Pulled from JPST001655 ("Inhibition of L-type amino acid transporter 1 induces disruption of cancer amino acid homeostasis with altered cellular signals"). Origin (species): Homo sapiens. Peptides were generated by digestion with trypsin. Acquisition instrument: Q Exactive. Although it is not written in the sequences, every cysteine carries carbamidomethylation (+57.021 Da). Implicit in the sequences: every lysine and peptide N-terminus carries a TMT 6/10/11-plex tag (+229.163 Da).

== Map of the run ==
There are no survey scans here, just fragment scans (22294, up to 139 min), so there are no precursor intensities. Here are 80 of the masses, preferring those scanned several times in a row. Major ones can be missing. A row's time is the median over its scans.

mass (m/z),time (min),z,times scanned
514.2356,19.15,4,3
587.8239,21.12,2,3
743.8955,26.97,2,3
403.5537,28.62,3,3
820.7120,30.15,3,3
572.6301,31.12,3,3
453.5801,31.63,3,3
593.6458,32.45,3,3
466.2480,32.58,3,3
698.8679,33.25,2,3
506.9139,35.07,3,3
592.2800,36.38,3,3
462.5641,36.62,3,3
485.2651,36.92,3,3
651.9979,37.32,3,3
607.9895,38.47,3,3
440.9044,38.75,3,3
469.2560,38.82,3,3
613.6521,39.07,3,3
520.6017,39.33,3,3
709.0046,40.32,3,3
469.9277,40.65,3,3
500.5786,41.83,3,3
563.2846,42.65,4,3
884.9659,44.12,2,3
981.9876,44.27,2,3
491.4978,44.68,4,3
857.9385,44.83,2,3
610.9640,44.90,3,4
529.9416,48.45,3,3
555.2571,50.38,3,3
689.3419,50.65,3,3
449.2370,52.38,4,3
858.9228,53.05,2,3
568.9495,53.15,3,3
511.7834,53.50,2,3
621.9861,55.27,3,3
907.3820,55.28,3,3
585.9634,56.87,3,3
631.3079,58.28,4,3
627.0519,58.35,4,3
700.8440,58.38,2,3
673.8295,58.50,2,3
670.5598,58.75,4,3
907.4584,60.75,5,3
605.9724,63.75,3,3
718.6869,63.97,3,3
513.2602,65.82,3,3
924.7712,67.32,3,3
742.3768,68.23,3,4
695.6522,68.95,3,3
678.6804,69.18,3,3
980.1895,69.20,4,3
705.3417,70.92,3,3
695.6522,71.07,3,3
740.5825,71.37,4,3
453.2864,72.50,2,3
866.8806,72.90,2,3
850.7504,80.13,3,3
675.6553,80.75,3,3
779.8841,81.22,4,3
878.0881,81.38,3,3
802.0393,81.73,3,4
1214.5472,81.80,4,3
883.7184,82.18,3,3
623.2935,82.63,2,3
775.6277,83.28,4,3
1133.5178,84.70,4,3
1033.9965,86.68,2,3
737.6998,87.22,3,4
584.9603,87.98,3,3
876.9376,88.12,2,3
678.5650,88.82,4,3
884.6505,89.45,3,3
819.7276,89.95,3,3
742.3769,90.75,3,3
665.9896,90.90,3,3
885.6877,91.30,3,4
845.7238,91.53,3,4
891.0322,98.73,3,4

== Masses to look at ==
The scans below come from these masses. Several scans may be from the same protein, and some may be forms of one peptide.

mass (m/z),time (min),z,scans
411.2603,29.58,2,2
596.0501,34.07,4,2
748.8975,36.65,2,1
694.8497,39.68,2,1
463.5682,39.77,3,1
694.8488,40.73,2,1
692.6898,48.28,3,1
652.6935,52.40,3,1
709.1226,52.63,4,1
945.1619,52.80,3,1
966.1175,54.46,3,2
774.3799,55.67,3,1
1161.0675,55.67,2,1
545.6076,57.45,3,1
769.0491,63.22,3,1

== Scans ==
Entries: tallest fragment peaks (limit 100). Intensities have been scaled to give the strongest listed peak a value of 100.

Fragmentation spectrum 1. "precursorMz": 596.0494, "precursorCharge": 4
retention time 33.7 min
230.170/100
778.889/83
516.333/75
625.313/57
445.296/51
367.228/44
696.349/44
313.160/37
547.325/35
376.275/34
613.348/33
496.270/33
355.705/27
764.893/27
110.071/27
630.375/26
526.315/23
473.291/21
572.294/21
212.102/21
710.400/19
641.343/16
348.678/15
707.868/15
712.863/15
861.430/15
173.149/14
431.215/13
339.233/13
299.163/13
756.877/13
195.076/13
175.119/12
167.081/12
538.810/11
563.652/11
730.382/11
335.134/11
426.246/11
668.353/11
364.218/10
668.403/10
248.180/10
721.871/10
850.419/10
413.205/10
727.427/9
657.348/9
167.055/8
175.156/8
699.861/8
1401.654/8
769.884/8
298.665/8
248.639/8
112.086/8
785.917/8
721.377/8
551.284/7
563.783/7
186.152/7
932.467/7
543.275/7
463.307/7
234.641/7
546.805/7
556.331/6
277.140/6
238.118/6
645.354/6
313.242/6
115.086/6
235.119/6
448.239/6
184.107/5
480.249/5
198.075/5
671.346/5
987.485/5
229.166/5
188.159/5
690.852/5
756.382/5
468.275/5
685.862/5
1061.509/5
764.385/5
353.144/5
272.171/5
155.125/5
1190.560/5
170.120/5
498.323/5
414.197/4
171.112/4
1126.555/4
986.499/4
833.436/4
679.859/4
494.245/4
Candidate sequences:
#1 HEEAPGHRPTTNPNAS(ph)K (secure, 99%)
Source protein: Cysteine and glycine-rich protein 1 (CSRP1, P21291)
Assigned peaks: imm. H = 110.071; imm. R-NH3 = 112.086; internal NP-CO = 184.107; internal NP = 212.102; cleaved tag = 230.170; b2^2+ = 248.639; b3^2+ = 313.160; a1 = 339.233; b4^2+ = 348.678; y5-H3PO4^2+ = 364.218; b1 = 367.228; y1 = 376.275; y5^2+ = 413.205; internal PTTN = 414.197; y2-H3PO4 = 445.296; internal PGHR = 448.239; a2 = 468.275; b7^2+ = 494.245; b2 = 496.270; y3-H3PO4 = 516.333; y2 = 543.275; b8-NH3^2+ = 563.783; b8^2+ = 572.294; b3 = 625.313; y4-H3PO4 = 630.375; a4 = 668.353; b10^2+ = 671.346; b4 = 696.349; b11-H2O^2+ = 712.863; b11^2+ = 721.871; y5-H3PO4 = 727.427; b12-H2O^2+ = 769.884; b12^2+ = 778.889; b6 = 850.419; b7 = 987.485; b8-NH3 = 1126.555

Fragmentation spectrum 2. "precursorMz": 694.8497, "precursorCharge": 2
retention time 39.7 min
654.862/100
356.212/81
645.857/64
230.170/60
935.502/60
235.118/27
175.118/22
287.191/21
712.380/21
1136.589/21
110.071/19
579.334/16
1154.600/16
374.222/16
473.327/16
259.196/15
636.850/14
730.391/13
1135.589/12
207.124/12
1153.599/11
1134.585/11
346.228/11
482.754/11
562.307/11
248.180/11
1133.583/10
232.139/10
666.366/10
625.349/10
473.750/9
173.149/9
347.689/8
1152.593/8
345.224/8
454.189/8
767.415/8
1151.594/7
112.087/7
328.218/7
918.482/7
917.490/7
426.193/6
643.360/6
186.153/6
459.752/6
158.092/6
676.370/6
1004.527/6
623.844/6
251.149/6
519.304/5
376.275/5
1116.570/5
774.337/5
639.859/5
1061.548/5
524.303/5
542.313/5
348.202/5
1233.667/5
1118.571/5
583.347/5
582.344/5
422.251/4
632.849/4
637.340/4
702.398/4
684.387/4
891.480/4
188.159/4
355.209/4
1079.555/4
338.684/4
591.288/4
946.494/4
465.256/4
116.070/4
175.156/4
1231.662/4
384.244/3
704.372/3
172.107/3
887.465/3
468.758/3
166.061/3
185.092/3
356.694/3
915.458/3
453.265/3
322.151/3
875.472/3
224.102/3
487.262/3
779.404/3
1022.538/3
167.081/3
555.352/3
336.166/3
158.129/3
Candidate sequences:
#1 GS(ph)PATSPHLGR (secure, 99%)
Source protein: Ras and Rab interactor 1 (RIN1, Q13671)
Assigned peaks: imm. H = 110.071; imm. R-NH3 = 112.087; y1-NH3 = 158.092; internal SP-H2O = 167.081; y1 = 175.118; internal SP = 185.092; internal PH-CO = 207.124; cleaved tag = 230.170; y2 = 232.139; internal PH = 235.118; internal HL = 251.149; a1 = 259.196; b1 = 287.191; internal SPH = 322.151; y3 = 345.224; internal PHL = 348.202; b2-H3PO4 = 356.212; a2 = 426.193; b3-H3PO4 = 453.265; b2 = 454.189; y4-NH3 = 465.256; b8-H3PO4^2+ = 473.750; b4-H3PO4 = 524.303; y5-NH3 = 562.307; y5 = 579.334; internal PATSPH = 591.288; b5-H3PO4 = 625.349; p-H3PO4^2+ = 645.857; y6 = 666.366; b6-H3PO4 = 712.380; y7 = 767.415; y9-H2O = 917.490; y9-NH3 = 918.482; y9 = 935.502; b8-H3PO4 = 946.494; y10-H3PO4 = 1004.527

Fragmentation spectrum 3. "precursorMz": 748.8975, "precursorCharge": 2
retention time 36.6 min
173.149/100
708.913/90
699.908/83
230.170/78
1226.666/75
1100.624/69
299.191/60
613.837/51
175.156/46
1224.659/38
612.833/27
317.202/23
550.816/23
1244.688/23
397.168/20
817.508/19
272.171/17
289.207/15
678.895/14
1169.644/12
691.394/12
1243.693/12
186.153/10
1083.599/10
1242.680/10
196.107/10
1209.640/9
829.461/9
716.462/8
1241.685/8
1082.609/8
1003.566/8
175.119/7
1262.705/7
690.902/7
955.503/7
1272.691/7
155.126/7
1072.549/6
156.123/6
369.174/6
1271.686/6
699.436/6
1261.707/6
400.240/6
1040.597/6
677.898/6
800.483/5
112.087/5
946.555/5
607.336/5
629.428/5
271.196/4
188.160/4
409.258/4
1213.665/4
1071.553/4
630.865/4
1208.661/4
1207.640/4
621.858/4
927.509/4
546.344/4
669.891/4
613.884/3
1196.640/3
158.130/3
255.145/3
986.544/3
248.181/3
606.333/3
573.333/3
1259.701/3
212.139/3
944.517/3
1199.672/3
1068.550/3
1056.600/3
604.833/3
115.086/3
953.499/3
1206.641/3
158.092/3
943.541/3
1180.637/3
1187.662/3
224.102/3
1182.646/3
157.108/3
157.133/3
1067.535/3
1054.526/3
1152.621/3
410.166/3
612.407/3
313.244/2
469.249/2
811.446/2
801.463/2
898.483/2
Candidate sequences:
#1 S(ph)PGETSKPR (secure, 99%)
Source protein: NSFL1 cofactor p47 (NSFL1C, Q9UNZ2)
Assigned peaks: imm. R-NH3 = 112.087; y1-H2O = 157.108; y1-NH3 = 158.092; y1 = 175.119; cleaved tag = 230.170; y2-NH3 = 255.145; y2 = 272.171; a1 = 369.174; b1 = 397.168; y5^2+ = 409.258; internal TSK = 546.344; y8^2+ = 550.816; y3-NH3 = 612.407; y3 = 629.428; y4-NH3 = 699.436; p-H3PO4^2+ = 699.908; y4 = 716.462; y5-NH3 = 800.483; y5 = 817.508; internal PGETSK = 829.461; y6 = 946.555; y7-NH3 = 986.544; y7 = 1003.566; y8-H2O = 1082.609; y8-NH3 = 1083.599; y8 = 1100.624

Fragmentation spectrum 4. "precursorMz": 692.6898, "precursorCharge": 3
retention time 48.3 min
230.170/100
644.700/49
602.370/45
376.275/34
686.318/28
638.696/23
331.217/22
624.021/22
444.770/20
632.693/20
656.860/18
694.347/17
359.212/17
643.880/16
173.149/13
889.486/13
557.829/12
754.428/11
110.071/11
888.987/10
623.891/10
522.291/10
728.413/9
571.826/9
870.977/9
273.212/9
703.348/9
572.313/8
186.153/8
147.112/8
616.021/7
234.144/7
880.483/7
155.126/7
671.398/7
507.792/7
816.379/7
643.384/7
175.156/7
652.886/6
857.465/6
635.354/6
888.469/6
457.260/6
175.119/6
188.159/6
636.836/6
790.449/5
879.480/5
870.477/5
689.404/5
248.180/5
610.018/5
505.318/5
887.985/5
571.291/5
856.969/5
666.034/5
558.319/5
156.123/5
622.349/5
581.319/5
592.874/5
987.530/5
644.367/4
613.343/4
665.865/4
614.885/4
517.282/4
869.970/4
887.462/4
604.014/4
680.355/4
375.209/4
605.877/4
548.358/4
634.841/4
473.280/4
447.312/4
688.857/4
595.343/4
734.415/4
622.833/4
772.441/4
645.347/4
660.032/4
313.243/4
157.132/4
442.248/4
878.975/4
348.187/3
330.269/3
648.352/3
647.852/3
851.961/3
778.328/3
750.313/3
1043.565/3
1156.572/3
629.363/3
Candidate sequences:
#1 EM(ox)EDKVT(ph)SPEK (favoured, 80%)
#2 EM(ox)EDKVTS(ph)PEK (outside chance, 20%)
The site of the modification is ambiguous.
Source protein: cAMP-regulated phosphoprotein 19 (ARPP19, P56211)
Assigned peaks (first sequence): cleaved tag = 230.170; a1 = 331.217; b1 = 359.212; y1 = 376.275; b2-CH4SO = 442.248; y2 = 505.318; b3-CH4SO = 571.291; y3 = 602.370; y7-H3PO4^2+ = 614.885; b7-H3PO4^2+ = 645.347; p-H3PO4^3+ = 660.032; y4-H2O = 671.398; b4-CH4SO = 686.318; b8-H3PO4^2+ = 688.857; y4 = 689.404; b4 = 750.313; y5-H3PO4 = 772.441

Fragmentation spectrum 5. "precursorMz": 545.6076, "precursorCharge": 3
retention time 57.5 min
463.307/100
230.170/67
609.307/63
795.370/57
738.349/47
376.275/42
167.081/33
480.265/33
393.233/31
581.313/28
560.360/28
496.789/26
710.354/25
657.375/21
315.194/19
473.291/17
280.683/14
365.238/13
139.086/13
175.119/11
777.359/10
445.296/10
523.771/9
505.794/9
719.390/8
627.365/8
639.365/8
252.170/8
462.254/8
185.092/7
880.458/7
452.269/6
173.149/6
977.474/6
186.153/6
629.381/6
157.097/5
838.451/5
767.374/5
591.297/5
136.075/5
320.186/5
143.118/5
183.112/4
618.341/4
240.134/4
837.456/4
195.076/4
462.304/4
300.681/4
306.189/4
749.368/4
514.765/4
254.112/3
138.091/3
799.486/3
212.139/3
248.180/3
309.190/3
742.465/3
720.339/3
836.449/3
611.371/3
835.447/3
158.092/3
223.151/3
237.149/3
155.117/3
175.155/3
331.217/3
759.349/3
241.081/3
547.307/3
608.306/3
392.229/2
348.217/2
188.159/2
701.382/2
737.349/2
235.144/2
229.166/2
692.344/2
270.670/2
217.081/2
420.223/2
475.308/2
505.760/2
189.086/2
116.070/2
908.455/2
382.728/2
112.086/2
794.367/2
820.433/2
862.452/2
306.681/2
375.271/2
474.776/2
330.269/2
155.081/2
Candidate sequences:
#1 YSEEGLS(ph)PSK (secure, 99%)
Source protein: Bromodomain adjacent to zinc finger domain protein 2A (BAZ2A, Q9UIF9)
Assigned peaks: imm. Y = 136.075; internal PS-CO = 157.097; internal PS-H2O = 167.081; internal PS = 185.092; internal SE-CO = 189.086; internal SE = 217.081; y2-H2O^2+ = 223.151; cleaved tag = 230.170; y3^2+ = 280.683; y4-H3PO4^2+ = 315.194; a1 = 365.238; y1 = 376.275; b1 = 393.233; y2-H2O = 445.296; a2 = 452.269; b2-H2O = 462.254; y2 = 463.307; b2 = 480.265; y3 = 560.360; a3 = 581.313; b3-H2O = 591.297; b3 = 609.307; y4-H3PO4 = 629.381; a4 = 710.354; b4-H2O = 720.339; b4 = 738.349; y5-H3PO4 = 742.465; a5 = 767.374; b5-H2O = 777.359; b5 = 795.370; y6-H3PO4 = 799.486; a6 = 880.458; b6 = 908.455; b7-H3PO4 = 977.474

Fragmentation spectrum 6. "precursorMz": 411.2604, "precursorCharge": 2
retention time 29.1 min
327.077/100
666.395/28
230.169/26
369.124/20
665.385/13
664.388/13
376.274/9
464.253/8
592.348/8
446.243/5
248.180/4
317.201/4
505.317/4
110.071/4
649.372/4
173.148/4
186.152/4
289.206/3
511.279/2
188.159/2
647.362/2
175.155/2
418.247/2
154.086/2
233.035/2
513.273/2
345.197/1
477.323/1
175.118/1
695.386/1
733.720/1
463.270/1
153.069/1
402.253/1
Candidate sequences: none found

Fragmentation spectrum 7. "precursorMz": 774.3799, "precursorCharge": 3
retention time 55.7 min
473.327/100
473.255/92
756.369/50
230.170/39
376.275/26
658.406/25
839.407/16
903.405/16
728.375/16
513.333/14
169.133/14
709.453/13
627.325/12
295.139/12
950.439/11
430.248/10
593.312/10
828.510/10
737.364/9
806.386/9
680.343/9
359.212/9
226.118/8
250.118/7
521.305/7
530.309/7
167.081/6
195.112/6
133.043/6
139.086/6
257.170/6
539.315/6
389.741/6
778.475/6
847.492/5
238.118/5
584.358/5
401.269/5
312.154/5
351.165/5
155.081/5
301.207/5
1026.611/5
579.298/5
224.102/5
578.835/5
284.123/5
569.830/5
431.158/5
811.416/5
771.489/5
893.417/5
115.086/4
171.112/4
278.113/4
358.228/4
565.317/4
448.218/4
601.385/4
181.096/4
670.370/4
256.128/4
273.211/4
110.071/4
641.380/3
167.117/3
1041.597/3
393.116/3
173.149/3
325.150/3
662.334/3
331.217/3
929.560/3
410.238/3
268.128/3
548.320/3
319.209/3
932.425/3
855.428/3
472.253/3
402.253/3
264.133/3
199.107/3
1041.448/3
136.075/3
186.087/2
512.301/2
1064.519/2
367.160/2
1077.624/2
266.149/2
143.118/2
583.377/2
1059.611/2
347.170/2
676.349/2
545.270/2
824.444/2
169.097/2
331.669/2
Candidate sequences:
#1 AGDPGEM(ox)PQS(ph)PTGLGQPK (secure, 99%)
Source protein: Bromodomain adjacent to zinc finger domain protein 2A (BAZ2A, Q9UIF9)
Assigned peaks: internal GL-CO = 143.118; internal PG = 155.081; internal GL = 171.112; internal PT-H2O = 181.096; internal GQ = 186.087; internal PT = 199.107; internal PQ = 226.118; cleaved tag = 230.170; internal PTG-H2O = 238.118; internal PTG = 256.128; a1 = 273.211; internal PGE = 284.123; b1 = 301.207; b2 = 358.228; y1 = 376.275; internal PQS(ph) = 393.116; internal PGEM(ox) = 431.158; b3 = 473.255; y2 = 473.327; y9-H3PO4^2+ = 548.320; y3-H2O = 583.377; y3-NH3 = 584.358; y3 = 601.385; b5 = 627.325; y4-NH3 = 641.380; y4 = 658.406; a6 = 728.375; b6 = 756.369; y5 = 771.489; y6 = 828.510; b7-CH4SO = 839.407; b7 = 903.405; y7 = 929.560; y8 = 1026.611; b9-CH4SO = 1064.519

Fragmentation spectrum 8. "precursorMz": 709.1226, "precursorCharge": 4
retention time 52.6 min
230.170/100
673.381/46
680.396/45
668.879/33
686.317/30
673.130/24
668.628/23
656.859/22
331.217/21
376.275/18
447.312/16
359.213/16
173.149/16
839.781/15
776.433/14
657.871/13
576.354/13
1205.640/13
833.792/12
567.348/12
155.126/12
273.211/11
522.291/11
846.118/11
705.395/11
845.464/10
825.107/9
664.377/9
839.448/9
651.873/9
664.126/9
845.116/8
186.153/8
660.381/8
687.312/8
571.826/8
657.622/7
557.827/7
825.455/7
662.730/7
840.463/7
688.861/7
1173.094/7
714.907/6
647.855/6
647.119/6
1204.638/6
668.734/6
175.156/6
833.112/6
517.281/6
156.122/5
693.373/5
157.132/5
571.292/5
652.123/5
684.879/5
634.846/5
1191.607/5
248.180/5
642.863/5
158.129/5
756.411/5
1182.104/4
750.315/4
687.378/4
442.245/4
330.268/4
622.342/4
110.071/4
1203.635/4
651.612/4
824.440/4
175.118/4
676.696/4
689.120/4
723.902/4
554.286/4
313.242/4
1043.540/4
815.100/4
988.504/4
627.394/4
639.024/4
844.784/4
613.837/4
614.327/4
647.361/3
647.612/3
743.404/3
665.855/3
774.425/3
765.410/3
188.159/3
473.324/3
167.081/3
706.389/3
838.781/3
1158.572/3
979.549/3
Candidate sequences:
#1 EM(ox)EDKVTS(ph)PEKAEEAK (probable, 95%)
Source protein: cAMP-regulated phosphoprotein 19 (ARPP19, P56211)
Assigned peaks: cleaved tag = 230.170; a1 = 331.217; b1 = 359.213; y1 = 376.275; b2-CH4SO = 442.245; y2 = 447.312; b5^2+ = 554.286; y6^2+ = 567.348; b3-CH4SO = 571.292; y3 = 576.354; y8^2+ = 680.396; b4-CH4SO = 686.317; b8-H3PO4^2+ = 688.861; y4 = 705.395; y9-H3PO4^2+ = 714.907; b4 = 750.315; y5 = 776.433

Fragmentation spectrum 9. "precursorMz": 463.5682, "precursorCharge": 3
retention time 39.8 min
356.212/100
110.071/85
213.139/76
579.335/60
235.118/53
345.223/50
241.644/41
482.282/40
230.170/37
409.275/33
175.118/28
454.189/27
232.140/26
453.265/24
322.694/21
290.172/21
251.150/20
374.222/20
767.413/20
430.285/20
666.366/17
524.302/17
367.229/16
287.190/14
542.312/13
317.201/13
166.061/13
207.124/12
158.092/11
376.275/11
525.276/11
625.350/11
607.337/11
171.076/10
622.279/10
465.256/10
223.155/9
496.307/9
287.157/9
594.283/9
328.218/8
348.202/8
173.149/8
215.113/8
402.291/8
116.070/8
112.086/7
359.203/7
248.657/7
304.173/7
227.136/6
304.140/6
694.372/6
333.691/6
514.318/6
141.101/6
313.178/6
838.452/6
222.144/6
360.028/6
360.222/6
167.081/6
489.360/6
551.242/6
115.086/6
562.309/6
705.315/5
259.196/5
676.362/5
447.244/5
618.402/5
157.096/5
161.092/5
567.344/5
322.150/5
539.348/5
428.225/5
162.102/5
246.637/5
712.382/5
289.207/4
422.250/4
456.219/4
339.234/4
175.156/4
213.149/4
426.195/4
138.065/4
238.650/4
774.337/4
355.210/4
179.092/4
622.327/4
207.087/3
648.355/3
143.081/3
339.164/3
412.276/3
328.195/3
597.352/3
Same neutral mass as scan 2, at another charge and at about the same time. Recurring here: that scan's b1, b2, y1, y2, y3, y5, y6 and y7.
Candidate sequences:
#1 GS(ph)PATSPHLGR (secure, 99%)
Source protein: Ras and Rab interactor 1 (RIN1, Q13671)
Assigned peaks: imm. H = 110.071; imm. R-NH3 = 112.086; y1-NH3 = 158.092; y1 = 175.118; internal PH-CO = 207.124; y2-NH3 = 215.113; internal HL-CO = 223.155; cleaved tag = 230.170; y2 = 232.140; internal PH = 235.118; y4^2+ = 241.644; internal HL = 251.150; a1 = 259.196; b1 = 287.190; y5^2+ = 290.172; internal SPH-H2O = 304.140; internal SPH = 322.150; y3-NH3 = 328.195; y6^2+ = 333.691; y3 = 345.223; internal PHL = 348.202; b2-H3PO4 = 356.212; a2 = 426.195; b3-H3PO4 = 453.265; b2 = 454.189; y4-NH3 = 465.256; y4 = 482.282; b4-H3PO4 = 524.302; b3 = 551.242; y5-NH3 = 562.309; y5 = 579.335; a4 = 594.283; b4 = 622.279; b5-H3PO4 = 625.350; y6-H2O = 648.355; y6 = 666.366; b5-H2O = 705.315; b6-H3PO4 = 712.382; y7 = 767.413; y8 = 838.452

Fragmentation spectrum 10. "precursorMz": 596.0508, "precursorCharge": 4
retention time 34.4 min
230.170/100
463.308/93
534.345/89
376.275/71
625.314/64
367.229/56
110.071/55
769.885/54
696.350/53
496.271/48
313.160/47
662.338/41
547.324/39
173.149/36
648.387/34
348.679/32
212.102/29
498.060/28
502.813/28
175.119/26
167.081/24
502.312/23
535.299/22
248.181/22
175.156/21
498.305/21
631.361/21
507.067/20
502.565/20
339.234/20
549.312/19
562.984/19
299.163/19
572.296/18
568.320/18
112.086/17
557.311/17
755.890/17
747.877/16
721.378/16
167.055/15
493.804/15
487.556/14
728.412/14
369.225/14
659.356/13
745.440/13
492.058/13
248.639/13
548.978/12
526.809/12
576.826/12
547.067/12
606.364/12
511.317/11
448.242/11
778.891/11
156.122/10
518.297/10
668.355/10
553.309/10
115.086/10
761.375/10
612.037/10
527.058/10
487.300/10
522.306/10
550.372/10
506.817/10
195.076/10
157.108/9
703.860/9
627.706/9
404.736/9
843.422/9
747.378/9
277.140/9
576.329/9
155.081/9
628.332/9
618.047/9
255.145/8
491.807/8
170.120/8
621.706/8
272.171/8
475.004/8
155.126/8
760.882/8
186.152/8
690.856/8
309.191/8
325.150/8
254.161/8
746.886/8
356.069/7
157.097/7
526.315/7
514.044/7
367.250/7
The same precursor as scan 1. A modification may sit on another residue here, which would move the fragments between the two sites. Shared peaks include scan 1's b2, b2^2+, b3, b3^2+, b4, b4^2+, b8^2+ and y1.
Candidate sequences:
#1 HEEAPGHRPT(ph)TNPNASK (probable, 85%)
#2 HEEAPGHRPTT(ph)NPNASK (outside chance, 15%)
The site of the modification is ambiguous.
Source protein: Cysteine and glycine-rich protein 1 (CSRP1, P21291)
Assigned peaks (first sequence): imm. H = 110.071; imm. R-NH3 = 112.086; internal PG = 155.081; internal NP = 212.102; cleaved tag = 230.170; b2^2+ = 248.639; internal RP = 254.161; b3^2+ = 313.160; a1 = 339.234; b4^2+ = 348.679; b1 = 367.229; y1 = 376.275; internal PGHR = 448.242; y2 = 463.308; b2 = 496.271; y3 = 534.345; b8^2+ = 572.296; b3 = 625.314; y4-NH3 = 631.361; y4 = 648.387; b10-H3PO4^2+ = 662.338; a4 = 668.355; b4 = 696.350; y5-NH3 = 728.412; y5 = 745.440; b12-H3PO4^2+ = 769.885; y13^2+ = 843.422

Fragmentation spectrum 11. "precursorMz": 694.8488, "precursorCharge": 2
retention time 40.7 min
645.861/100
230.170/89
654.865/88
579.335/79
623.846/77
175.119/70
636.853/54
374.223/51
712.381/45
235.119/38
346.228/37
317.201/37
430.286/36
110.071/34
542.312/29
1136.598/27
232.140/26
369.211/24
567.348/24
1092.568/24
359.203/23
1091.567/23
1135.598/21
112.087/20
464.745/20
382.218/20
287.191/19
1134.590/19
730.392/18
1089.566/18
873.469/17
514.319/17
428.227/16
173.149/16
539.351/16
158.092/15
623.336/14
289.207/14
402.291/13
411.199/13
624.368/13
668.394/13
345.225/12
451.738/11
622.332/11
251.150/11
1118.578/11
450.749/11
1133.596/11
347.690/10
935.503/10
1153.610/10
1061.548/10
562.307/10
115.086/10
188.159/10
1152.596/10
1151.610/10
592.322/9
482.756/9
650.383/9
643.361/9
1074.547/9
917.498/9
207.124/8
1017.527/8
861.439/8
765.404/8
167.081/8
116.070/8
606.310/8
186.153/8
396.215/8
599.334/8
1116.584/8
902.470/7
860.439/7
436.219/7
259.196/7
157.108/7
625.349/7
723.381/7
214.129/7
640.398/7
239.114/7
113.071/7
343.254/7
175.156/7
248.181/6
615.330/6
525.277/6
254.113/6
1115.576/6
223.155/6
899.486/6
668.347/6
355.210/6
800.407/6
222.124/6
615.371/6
The same neutral mass as scan 9, at another charge. A modification may sit on another residue here, which would move the fragments between the two sites. Recurring here: that scan's b1, y1, y2, y3 and y5.
Candidate sequences:
#1 GSPATS(ph)PHLGR (secure, 98%)
Source protein: Ras and Rab interactor 1 (RIN1, Q13671)
Assigned peaks: imm. H = 110.071; imm. R-NH3 = 112.087; y1-H2O = 157.108; y1-NH3 = 158.092; y1 = 175.119; y2-H2O = 214.129; cleaved tag = 230.170; y2 = 232.140; a1 = 259.196; b1 = 287.191; y3 = 345.225; a2 = 346.228; b2 = 374.223; a4 = 514.319; b4 = 542.312; y5-NH3 = 562.307; y5 = 579.335; b5-H2O = 625.349; b5 = 643.361; p-H3PO4^2+ = 645.861; b6-H3PO4 = 712.381; y9-H3PO4 = 917.498

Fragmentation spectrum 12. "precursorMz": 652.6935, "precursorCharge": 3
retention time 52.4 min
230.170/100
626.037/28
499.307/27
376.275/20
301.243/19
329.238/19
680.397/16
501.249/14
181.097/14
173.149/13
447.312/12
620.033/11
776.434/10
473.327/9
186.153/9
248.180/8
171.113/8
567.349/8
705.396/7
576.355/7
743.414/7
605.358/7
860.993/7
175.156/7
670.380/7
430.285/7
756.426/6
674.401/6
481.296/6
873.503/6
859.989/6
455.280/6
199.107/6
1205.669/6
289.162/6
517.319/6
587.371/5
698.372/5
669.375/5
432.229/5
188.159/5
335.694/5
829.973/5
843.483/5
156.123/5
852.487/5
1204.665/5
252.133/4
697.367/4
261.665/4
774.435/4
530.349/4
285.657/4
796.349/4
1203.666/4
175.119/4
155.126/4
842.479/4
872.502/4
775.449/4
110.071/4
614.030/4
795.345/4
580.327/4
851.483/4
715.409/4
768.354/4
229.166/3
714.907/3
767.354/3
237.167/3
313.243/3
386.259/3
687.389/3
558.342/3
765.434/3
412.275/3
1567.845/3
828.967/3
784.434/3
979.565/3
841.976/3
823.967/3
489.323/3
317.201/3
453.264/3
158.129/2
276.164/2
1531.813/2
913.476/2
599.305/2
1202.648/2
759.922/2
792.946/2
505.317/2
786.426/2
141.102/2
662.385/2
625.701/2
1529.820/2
Against scan 8, this peptide measures about 877.40 Da lighter. Shared peaks include scan 8's y1, y2, y3, y4, y5, y6^2+ and y8^2+.
Candidate sequences:
#1 VTS(ph)PEKAEEAK (secure, 99%)
Source protein: cAMP-regulated phosphoprotein 19 (ARPP19, P56211)
Assigned peaks: cleaved tag = 230.170; a1 = 301.243; b1 = 329.238; y1 = 376.275; b2-H2O = 412.275; b2 = 430.285; y2 = 447.312; b3-H3PO4 = 499.307; y3-H2O = 558.342; y6^2+ = 567.349; y3 = 576.355; p-H3PO4^3+ = 620.033; y8^2+ = 680.397; y4-H2O = 687.389; y4 = 705.396; y9-H3PO4^2+ = 714.907; y9-H3PO4^2+ M+1 = 715.409; y10-H3PO4^2+ = 765.434; y5 = 776.434; internal PEKAE = 784.434; internal PEKAEE = 913.476

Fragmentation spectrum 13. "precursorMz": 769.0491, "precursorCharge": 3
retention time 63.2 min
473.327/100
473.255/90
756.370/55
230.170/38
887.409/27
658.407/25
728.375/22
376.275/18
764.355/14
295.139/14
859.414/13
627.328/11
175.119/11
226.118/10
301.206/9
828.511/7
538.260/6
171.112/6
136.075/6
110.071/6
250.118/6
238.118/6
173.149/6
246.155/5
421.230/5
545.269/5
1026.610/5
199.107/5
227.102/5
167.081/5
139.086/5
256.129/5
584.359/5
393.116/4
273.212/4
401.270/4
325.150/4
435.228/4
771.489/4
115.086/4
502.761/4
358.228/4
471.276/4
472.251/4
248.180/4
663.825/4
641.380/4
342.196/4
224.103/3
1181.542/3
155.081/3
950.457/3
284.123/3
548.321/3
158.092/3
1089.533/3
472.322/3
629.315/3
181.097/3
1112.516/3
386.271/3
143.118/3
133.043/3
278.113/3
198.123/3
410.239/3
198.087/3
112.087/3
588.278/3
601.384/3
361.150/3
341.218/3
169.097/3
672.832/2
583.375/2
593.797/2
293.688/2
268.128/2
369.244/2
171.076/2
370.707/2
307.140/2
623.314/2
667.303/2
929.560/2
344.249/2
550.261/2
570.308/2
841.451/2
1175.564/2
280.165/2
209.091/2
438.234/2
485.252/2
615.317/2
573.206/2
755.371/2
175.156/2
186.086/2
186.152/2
Relative to scan 7, the neutral mass is about 15.99 Da lighter. The peaks in common include that scan's y1, y2, y3, y4, y5, y6, y7 and y8. Shifted by that mass: that scan's b7 to 887.409.
Candidate sequences:
#1 AGDPGEMPQS(ph)PTGLGQPK (secure, 99%)
Source protein: Bromodomain adjacent to zinc finger domain protein 2A (BAZ2A, Q9UIF9)
Assigned peaks: internal GL-CO = 143.118; internal PG = 155.081; internal GQ-CO = 158.092; internal GL = 171.112; internal PT-H2O = 181.097; internal GQ = 186.086; internal PQ-CO = 198.123; internal PT = 199.107; internal PQ = 226.118; cleaved tag = 230.170; internal PTG-H2O = 238.118; internal PTG = 256.129; a1 = 273.212; internal PGE = 284.123; b1 = 301.206; b2 = 358.228; y1 = 376.275; internal PQS(ph) = 393.116; b3 = 473.255; y2 = 473.327; y9-H3PO4^2+ = 548.321; b4 = 570.308; y3-H2O = 583.375; y3-NH3 = 584.359; y3 = 601.384; b5 = 627.328; y4-NH3 = 641.380; y4 = 658.407; a6 = 728.375; b6 = 756.370; y5 = 771.489; y6 = 828.511; y14-H2O^2+ = 859.414; b7 = 887.409; y7 = 929.560; y8 = 1026.610; b9 = 1112.516; b10-H3PO4 = 1181.542

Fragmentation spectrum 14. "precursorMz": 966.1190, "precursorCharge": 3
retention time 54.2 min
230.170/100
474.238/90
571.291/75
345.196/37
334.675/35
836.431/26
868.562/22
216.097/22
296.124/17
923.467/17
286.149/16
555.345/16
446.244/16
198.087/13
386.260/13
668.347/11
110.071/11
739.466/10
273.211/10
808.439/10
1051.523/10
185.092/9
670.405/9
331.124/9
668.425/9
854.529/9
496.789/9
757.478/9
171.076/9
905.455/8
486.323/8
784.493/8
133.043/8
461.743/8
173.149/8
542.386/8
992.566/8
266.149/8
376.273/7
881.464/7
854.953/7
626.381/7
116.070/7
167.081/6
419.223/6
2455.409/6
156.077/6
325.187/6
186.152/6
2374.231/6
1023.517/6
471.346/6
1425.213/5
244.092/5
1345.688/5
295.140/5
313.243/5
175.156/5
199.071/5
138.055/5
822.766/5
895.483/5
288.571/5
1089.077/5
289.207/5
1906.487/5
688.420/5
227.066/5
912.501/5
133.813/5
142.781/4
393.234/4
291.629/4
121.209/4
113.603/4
Candidate sequences:
#1 DEPPPASQSTSQDCSQALKQS(ph)P (probable, 90%)
Source protein: Transport and Golgi organization protein 1 homolog (MIA3, Q5JRA6)
Assigned peaks: y1 = 116.070; imm. C(cam) = 133.043; y2-H3PO4 = 185.092; cleaved tag = 230.170; internal PPA = 266.149; internal SQD = 331.124; b1 = 345.196; a2 = 446.244; b2 = 474.238; internal ALK = 542.386; b3 = 571.291; b4 = 668.347; y4-H3PO4 = 670.405; a6 = 808.439; b6 = 836.431; y6-H3PO4 = 854.529; y5 = 881.464; b7-H2O = 905.455; b7 = 923.467; b8 = 1051.523

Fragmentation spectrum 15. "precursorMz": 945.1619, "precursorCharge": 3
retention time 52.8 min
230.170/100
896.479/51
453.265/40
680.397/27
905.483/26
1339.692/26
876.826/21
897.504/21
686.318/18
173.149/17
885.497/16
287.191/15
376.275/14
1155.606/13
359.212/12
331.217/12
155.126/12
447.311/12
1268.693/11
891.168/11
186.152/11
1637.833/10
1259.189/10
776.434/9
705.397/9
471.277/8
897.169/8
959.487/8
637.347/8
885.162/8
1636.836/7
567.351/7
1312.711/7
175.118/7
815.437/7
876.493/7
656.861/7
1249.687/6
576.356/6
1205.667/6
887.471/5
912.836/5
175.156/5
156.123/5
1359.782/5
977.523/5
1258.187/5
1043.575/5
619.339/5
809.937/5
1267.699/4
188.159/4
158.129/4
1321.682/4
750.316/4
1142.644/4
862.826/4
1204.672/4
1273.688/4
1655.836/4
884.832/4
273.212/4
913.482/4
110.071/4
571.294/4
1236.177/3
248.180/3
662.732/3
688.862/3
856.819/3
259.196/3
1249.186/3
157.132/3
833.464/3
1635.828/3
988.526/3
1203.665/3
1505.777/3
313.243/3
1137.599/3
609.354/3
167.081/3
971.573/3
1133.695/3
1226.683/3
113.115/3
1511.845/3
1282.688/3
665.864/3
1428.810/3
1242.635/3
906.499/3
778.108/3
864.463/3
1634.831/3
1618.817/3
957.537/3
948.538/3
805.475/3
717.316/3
Same neutral mass as scan 8, in a different charge state and at about the same time. Recurring here: scan 8's b4, y1, y2, y3, y4, y5, y6^2+ and y8^2+.
Candidate sequences:
#1 EM(ox)EDKVTS(ph)PEKAEEAK (probable, 90%)
#2 EM(ox)EDKVT(ph)SPEKAEEAK (outside chance, 10%)
The site of the modification is ambiguous.
Source protein: cAMP-regulated phosphoprotein 19 (ARPP19, P56211)
Assigned peaks (first sequence): cleaved tag = 230.170; a1 = 331.217; b1 = 359.212; y1 = 376.275; y2 = 447.311; y6^2+ = 567.351; b3-CH4SO = 571.294; y3 = 576.356; y8^2+ = 680.397; b4-CH4SO = 686.318; b8-H3PO4^2+ = 688.862; y4 = 705.397; b4 = 750.316; y5 = 776.434; b5-CH4SO = 1043.575; y6 = 1133.695; b6-CH4SO = 1142.644; y14-H2O^2+ = 1155.606; y8 = 1359.782; y9-H3PO4 = 1428.810

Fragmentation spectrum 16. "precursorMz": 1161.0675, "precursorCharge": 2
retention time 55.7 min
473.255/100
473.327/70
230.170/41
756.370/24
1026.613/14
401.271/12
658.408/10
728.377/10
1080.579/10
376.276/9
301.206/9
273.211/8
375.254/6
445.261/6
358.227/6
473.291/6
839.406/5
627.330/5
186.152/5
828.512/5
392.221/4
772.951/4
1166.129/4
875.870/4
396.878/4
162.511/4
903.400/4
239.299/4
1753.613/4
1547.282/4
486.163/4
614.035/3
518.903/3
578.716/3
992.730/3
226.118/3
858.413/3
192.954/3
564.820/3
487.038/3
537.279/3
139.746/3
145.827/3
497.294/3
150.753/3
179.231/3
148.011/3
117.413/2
Same neutral mass as scan 7, at another charge and at about the same time. Recurring here: that scan's b5, b6, b7, y1, y2, y4, y6 and y8.
Candidate sequences:
#1 AGDPGEM(ox)PQS(ph)PTGLGQPK (secure, 99%)
Source protein: Bromodomain adjacent to zinc finger domain protein 2A (BAZ2A, Q9UIF9)
Assigned peaks: internal PQ = 226.118; cleaved tag = 230.170; a1 = 273.211; b1 = 301.206; b2 = 358.227; y1 = 376.276; a3 = 445.261; b3 = 473.255; y2 = 473.327; b5 = 627.330; y4 = 658.408; a6 = 728.377; b6 = 756.370; y6 = 828.512; b7-CH4SO = 839.406; b7 = 903.400; y8 = 1026.613

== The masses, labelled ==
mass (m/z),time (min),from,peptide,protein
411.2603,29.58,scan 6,unknown,-
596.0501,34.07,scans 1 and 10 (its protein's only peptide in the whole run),HEEAPGHRPTTNPNAS(ph)K,CSRP1 (rests on one peptide)
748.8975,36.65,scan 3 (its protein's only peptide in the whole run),S(ph)PGETSKPR,NSFL1C (rests on one peptide)
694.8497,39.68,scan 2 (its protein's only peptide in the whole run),GS(ph)PATSPHLGR,RIN1 (rests on one peptide)
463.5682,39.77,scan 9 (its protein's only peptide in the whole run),GS(ph)PATSPHLGR,RIN1 (rests on one peptide)
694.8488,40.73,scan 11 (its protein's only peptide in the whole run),GSPATS(ph)PHLGR,RIN1 (rests on one peptide)
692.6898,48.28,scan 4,EM(ox)EDKVT(ph)SPEK (site uncertain),ARPP19
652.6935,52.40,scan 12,VTS(ph)PEKAEEAK,ARPP19
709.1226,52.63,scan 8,EM(ox)EDKVTS(ph)PEKAEEAK,ARPP19
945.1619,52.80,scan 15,EM(ox)EDKVTS(ph)PEKAEEAK (site uncertain),ARPP19
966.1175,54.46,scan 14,DEPPPASQSTSQDCSQALKQS(ph)P,MIA3
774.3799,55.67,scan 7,AGDPGEM(ox)PQS(ph)PTGLGQPK,BAZ2A
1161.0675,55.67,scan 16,AGDPGEM(ox)PQS(ph)PTGLGQPK,BAZ2A
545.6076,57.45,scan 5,YSEEGLS(ph)PSK,BAZ2A
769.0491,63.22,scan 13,AGDPGEMPQS(ph)PTGLGQPK,BAZ2A

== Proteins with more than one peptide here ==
- Scans 4, 8, 12 and 15: 3 peptides of cAMP-regulated phosphoprotein 19 (ARPP19, P56211). These scans cover residues 16-31 of its 112 residues.
- Scans 5, 7, 13 and 16: 2 peptides of Bromodomain adjacent to zinc finger domain protein 2A (BAZ2A, Q9UIF9). These scans cover residues 1388-1405 and 1777-1786 of its 1905 residues.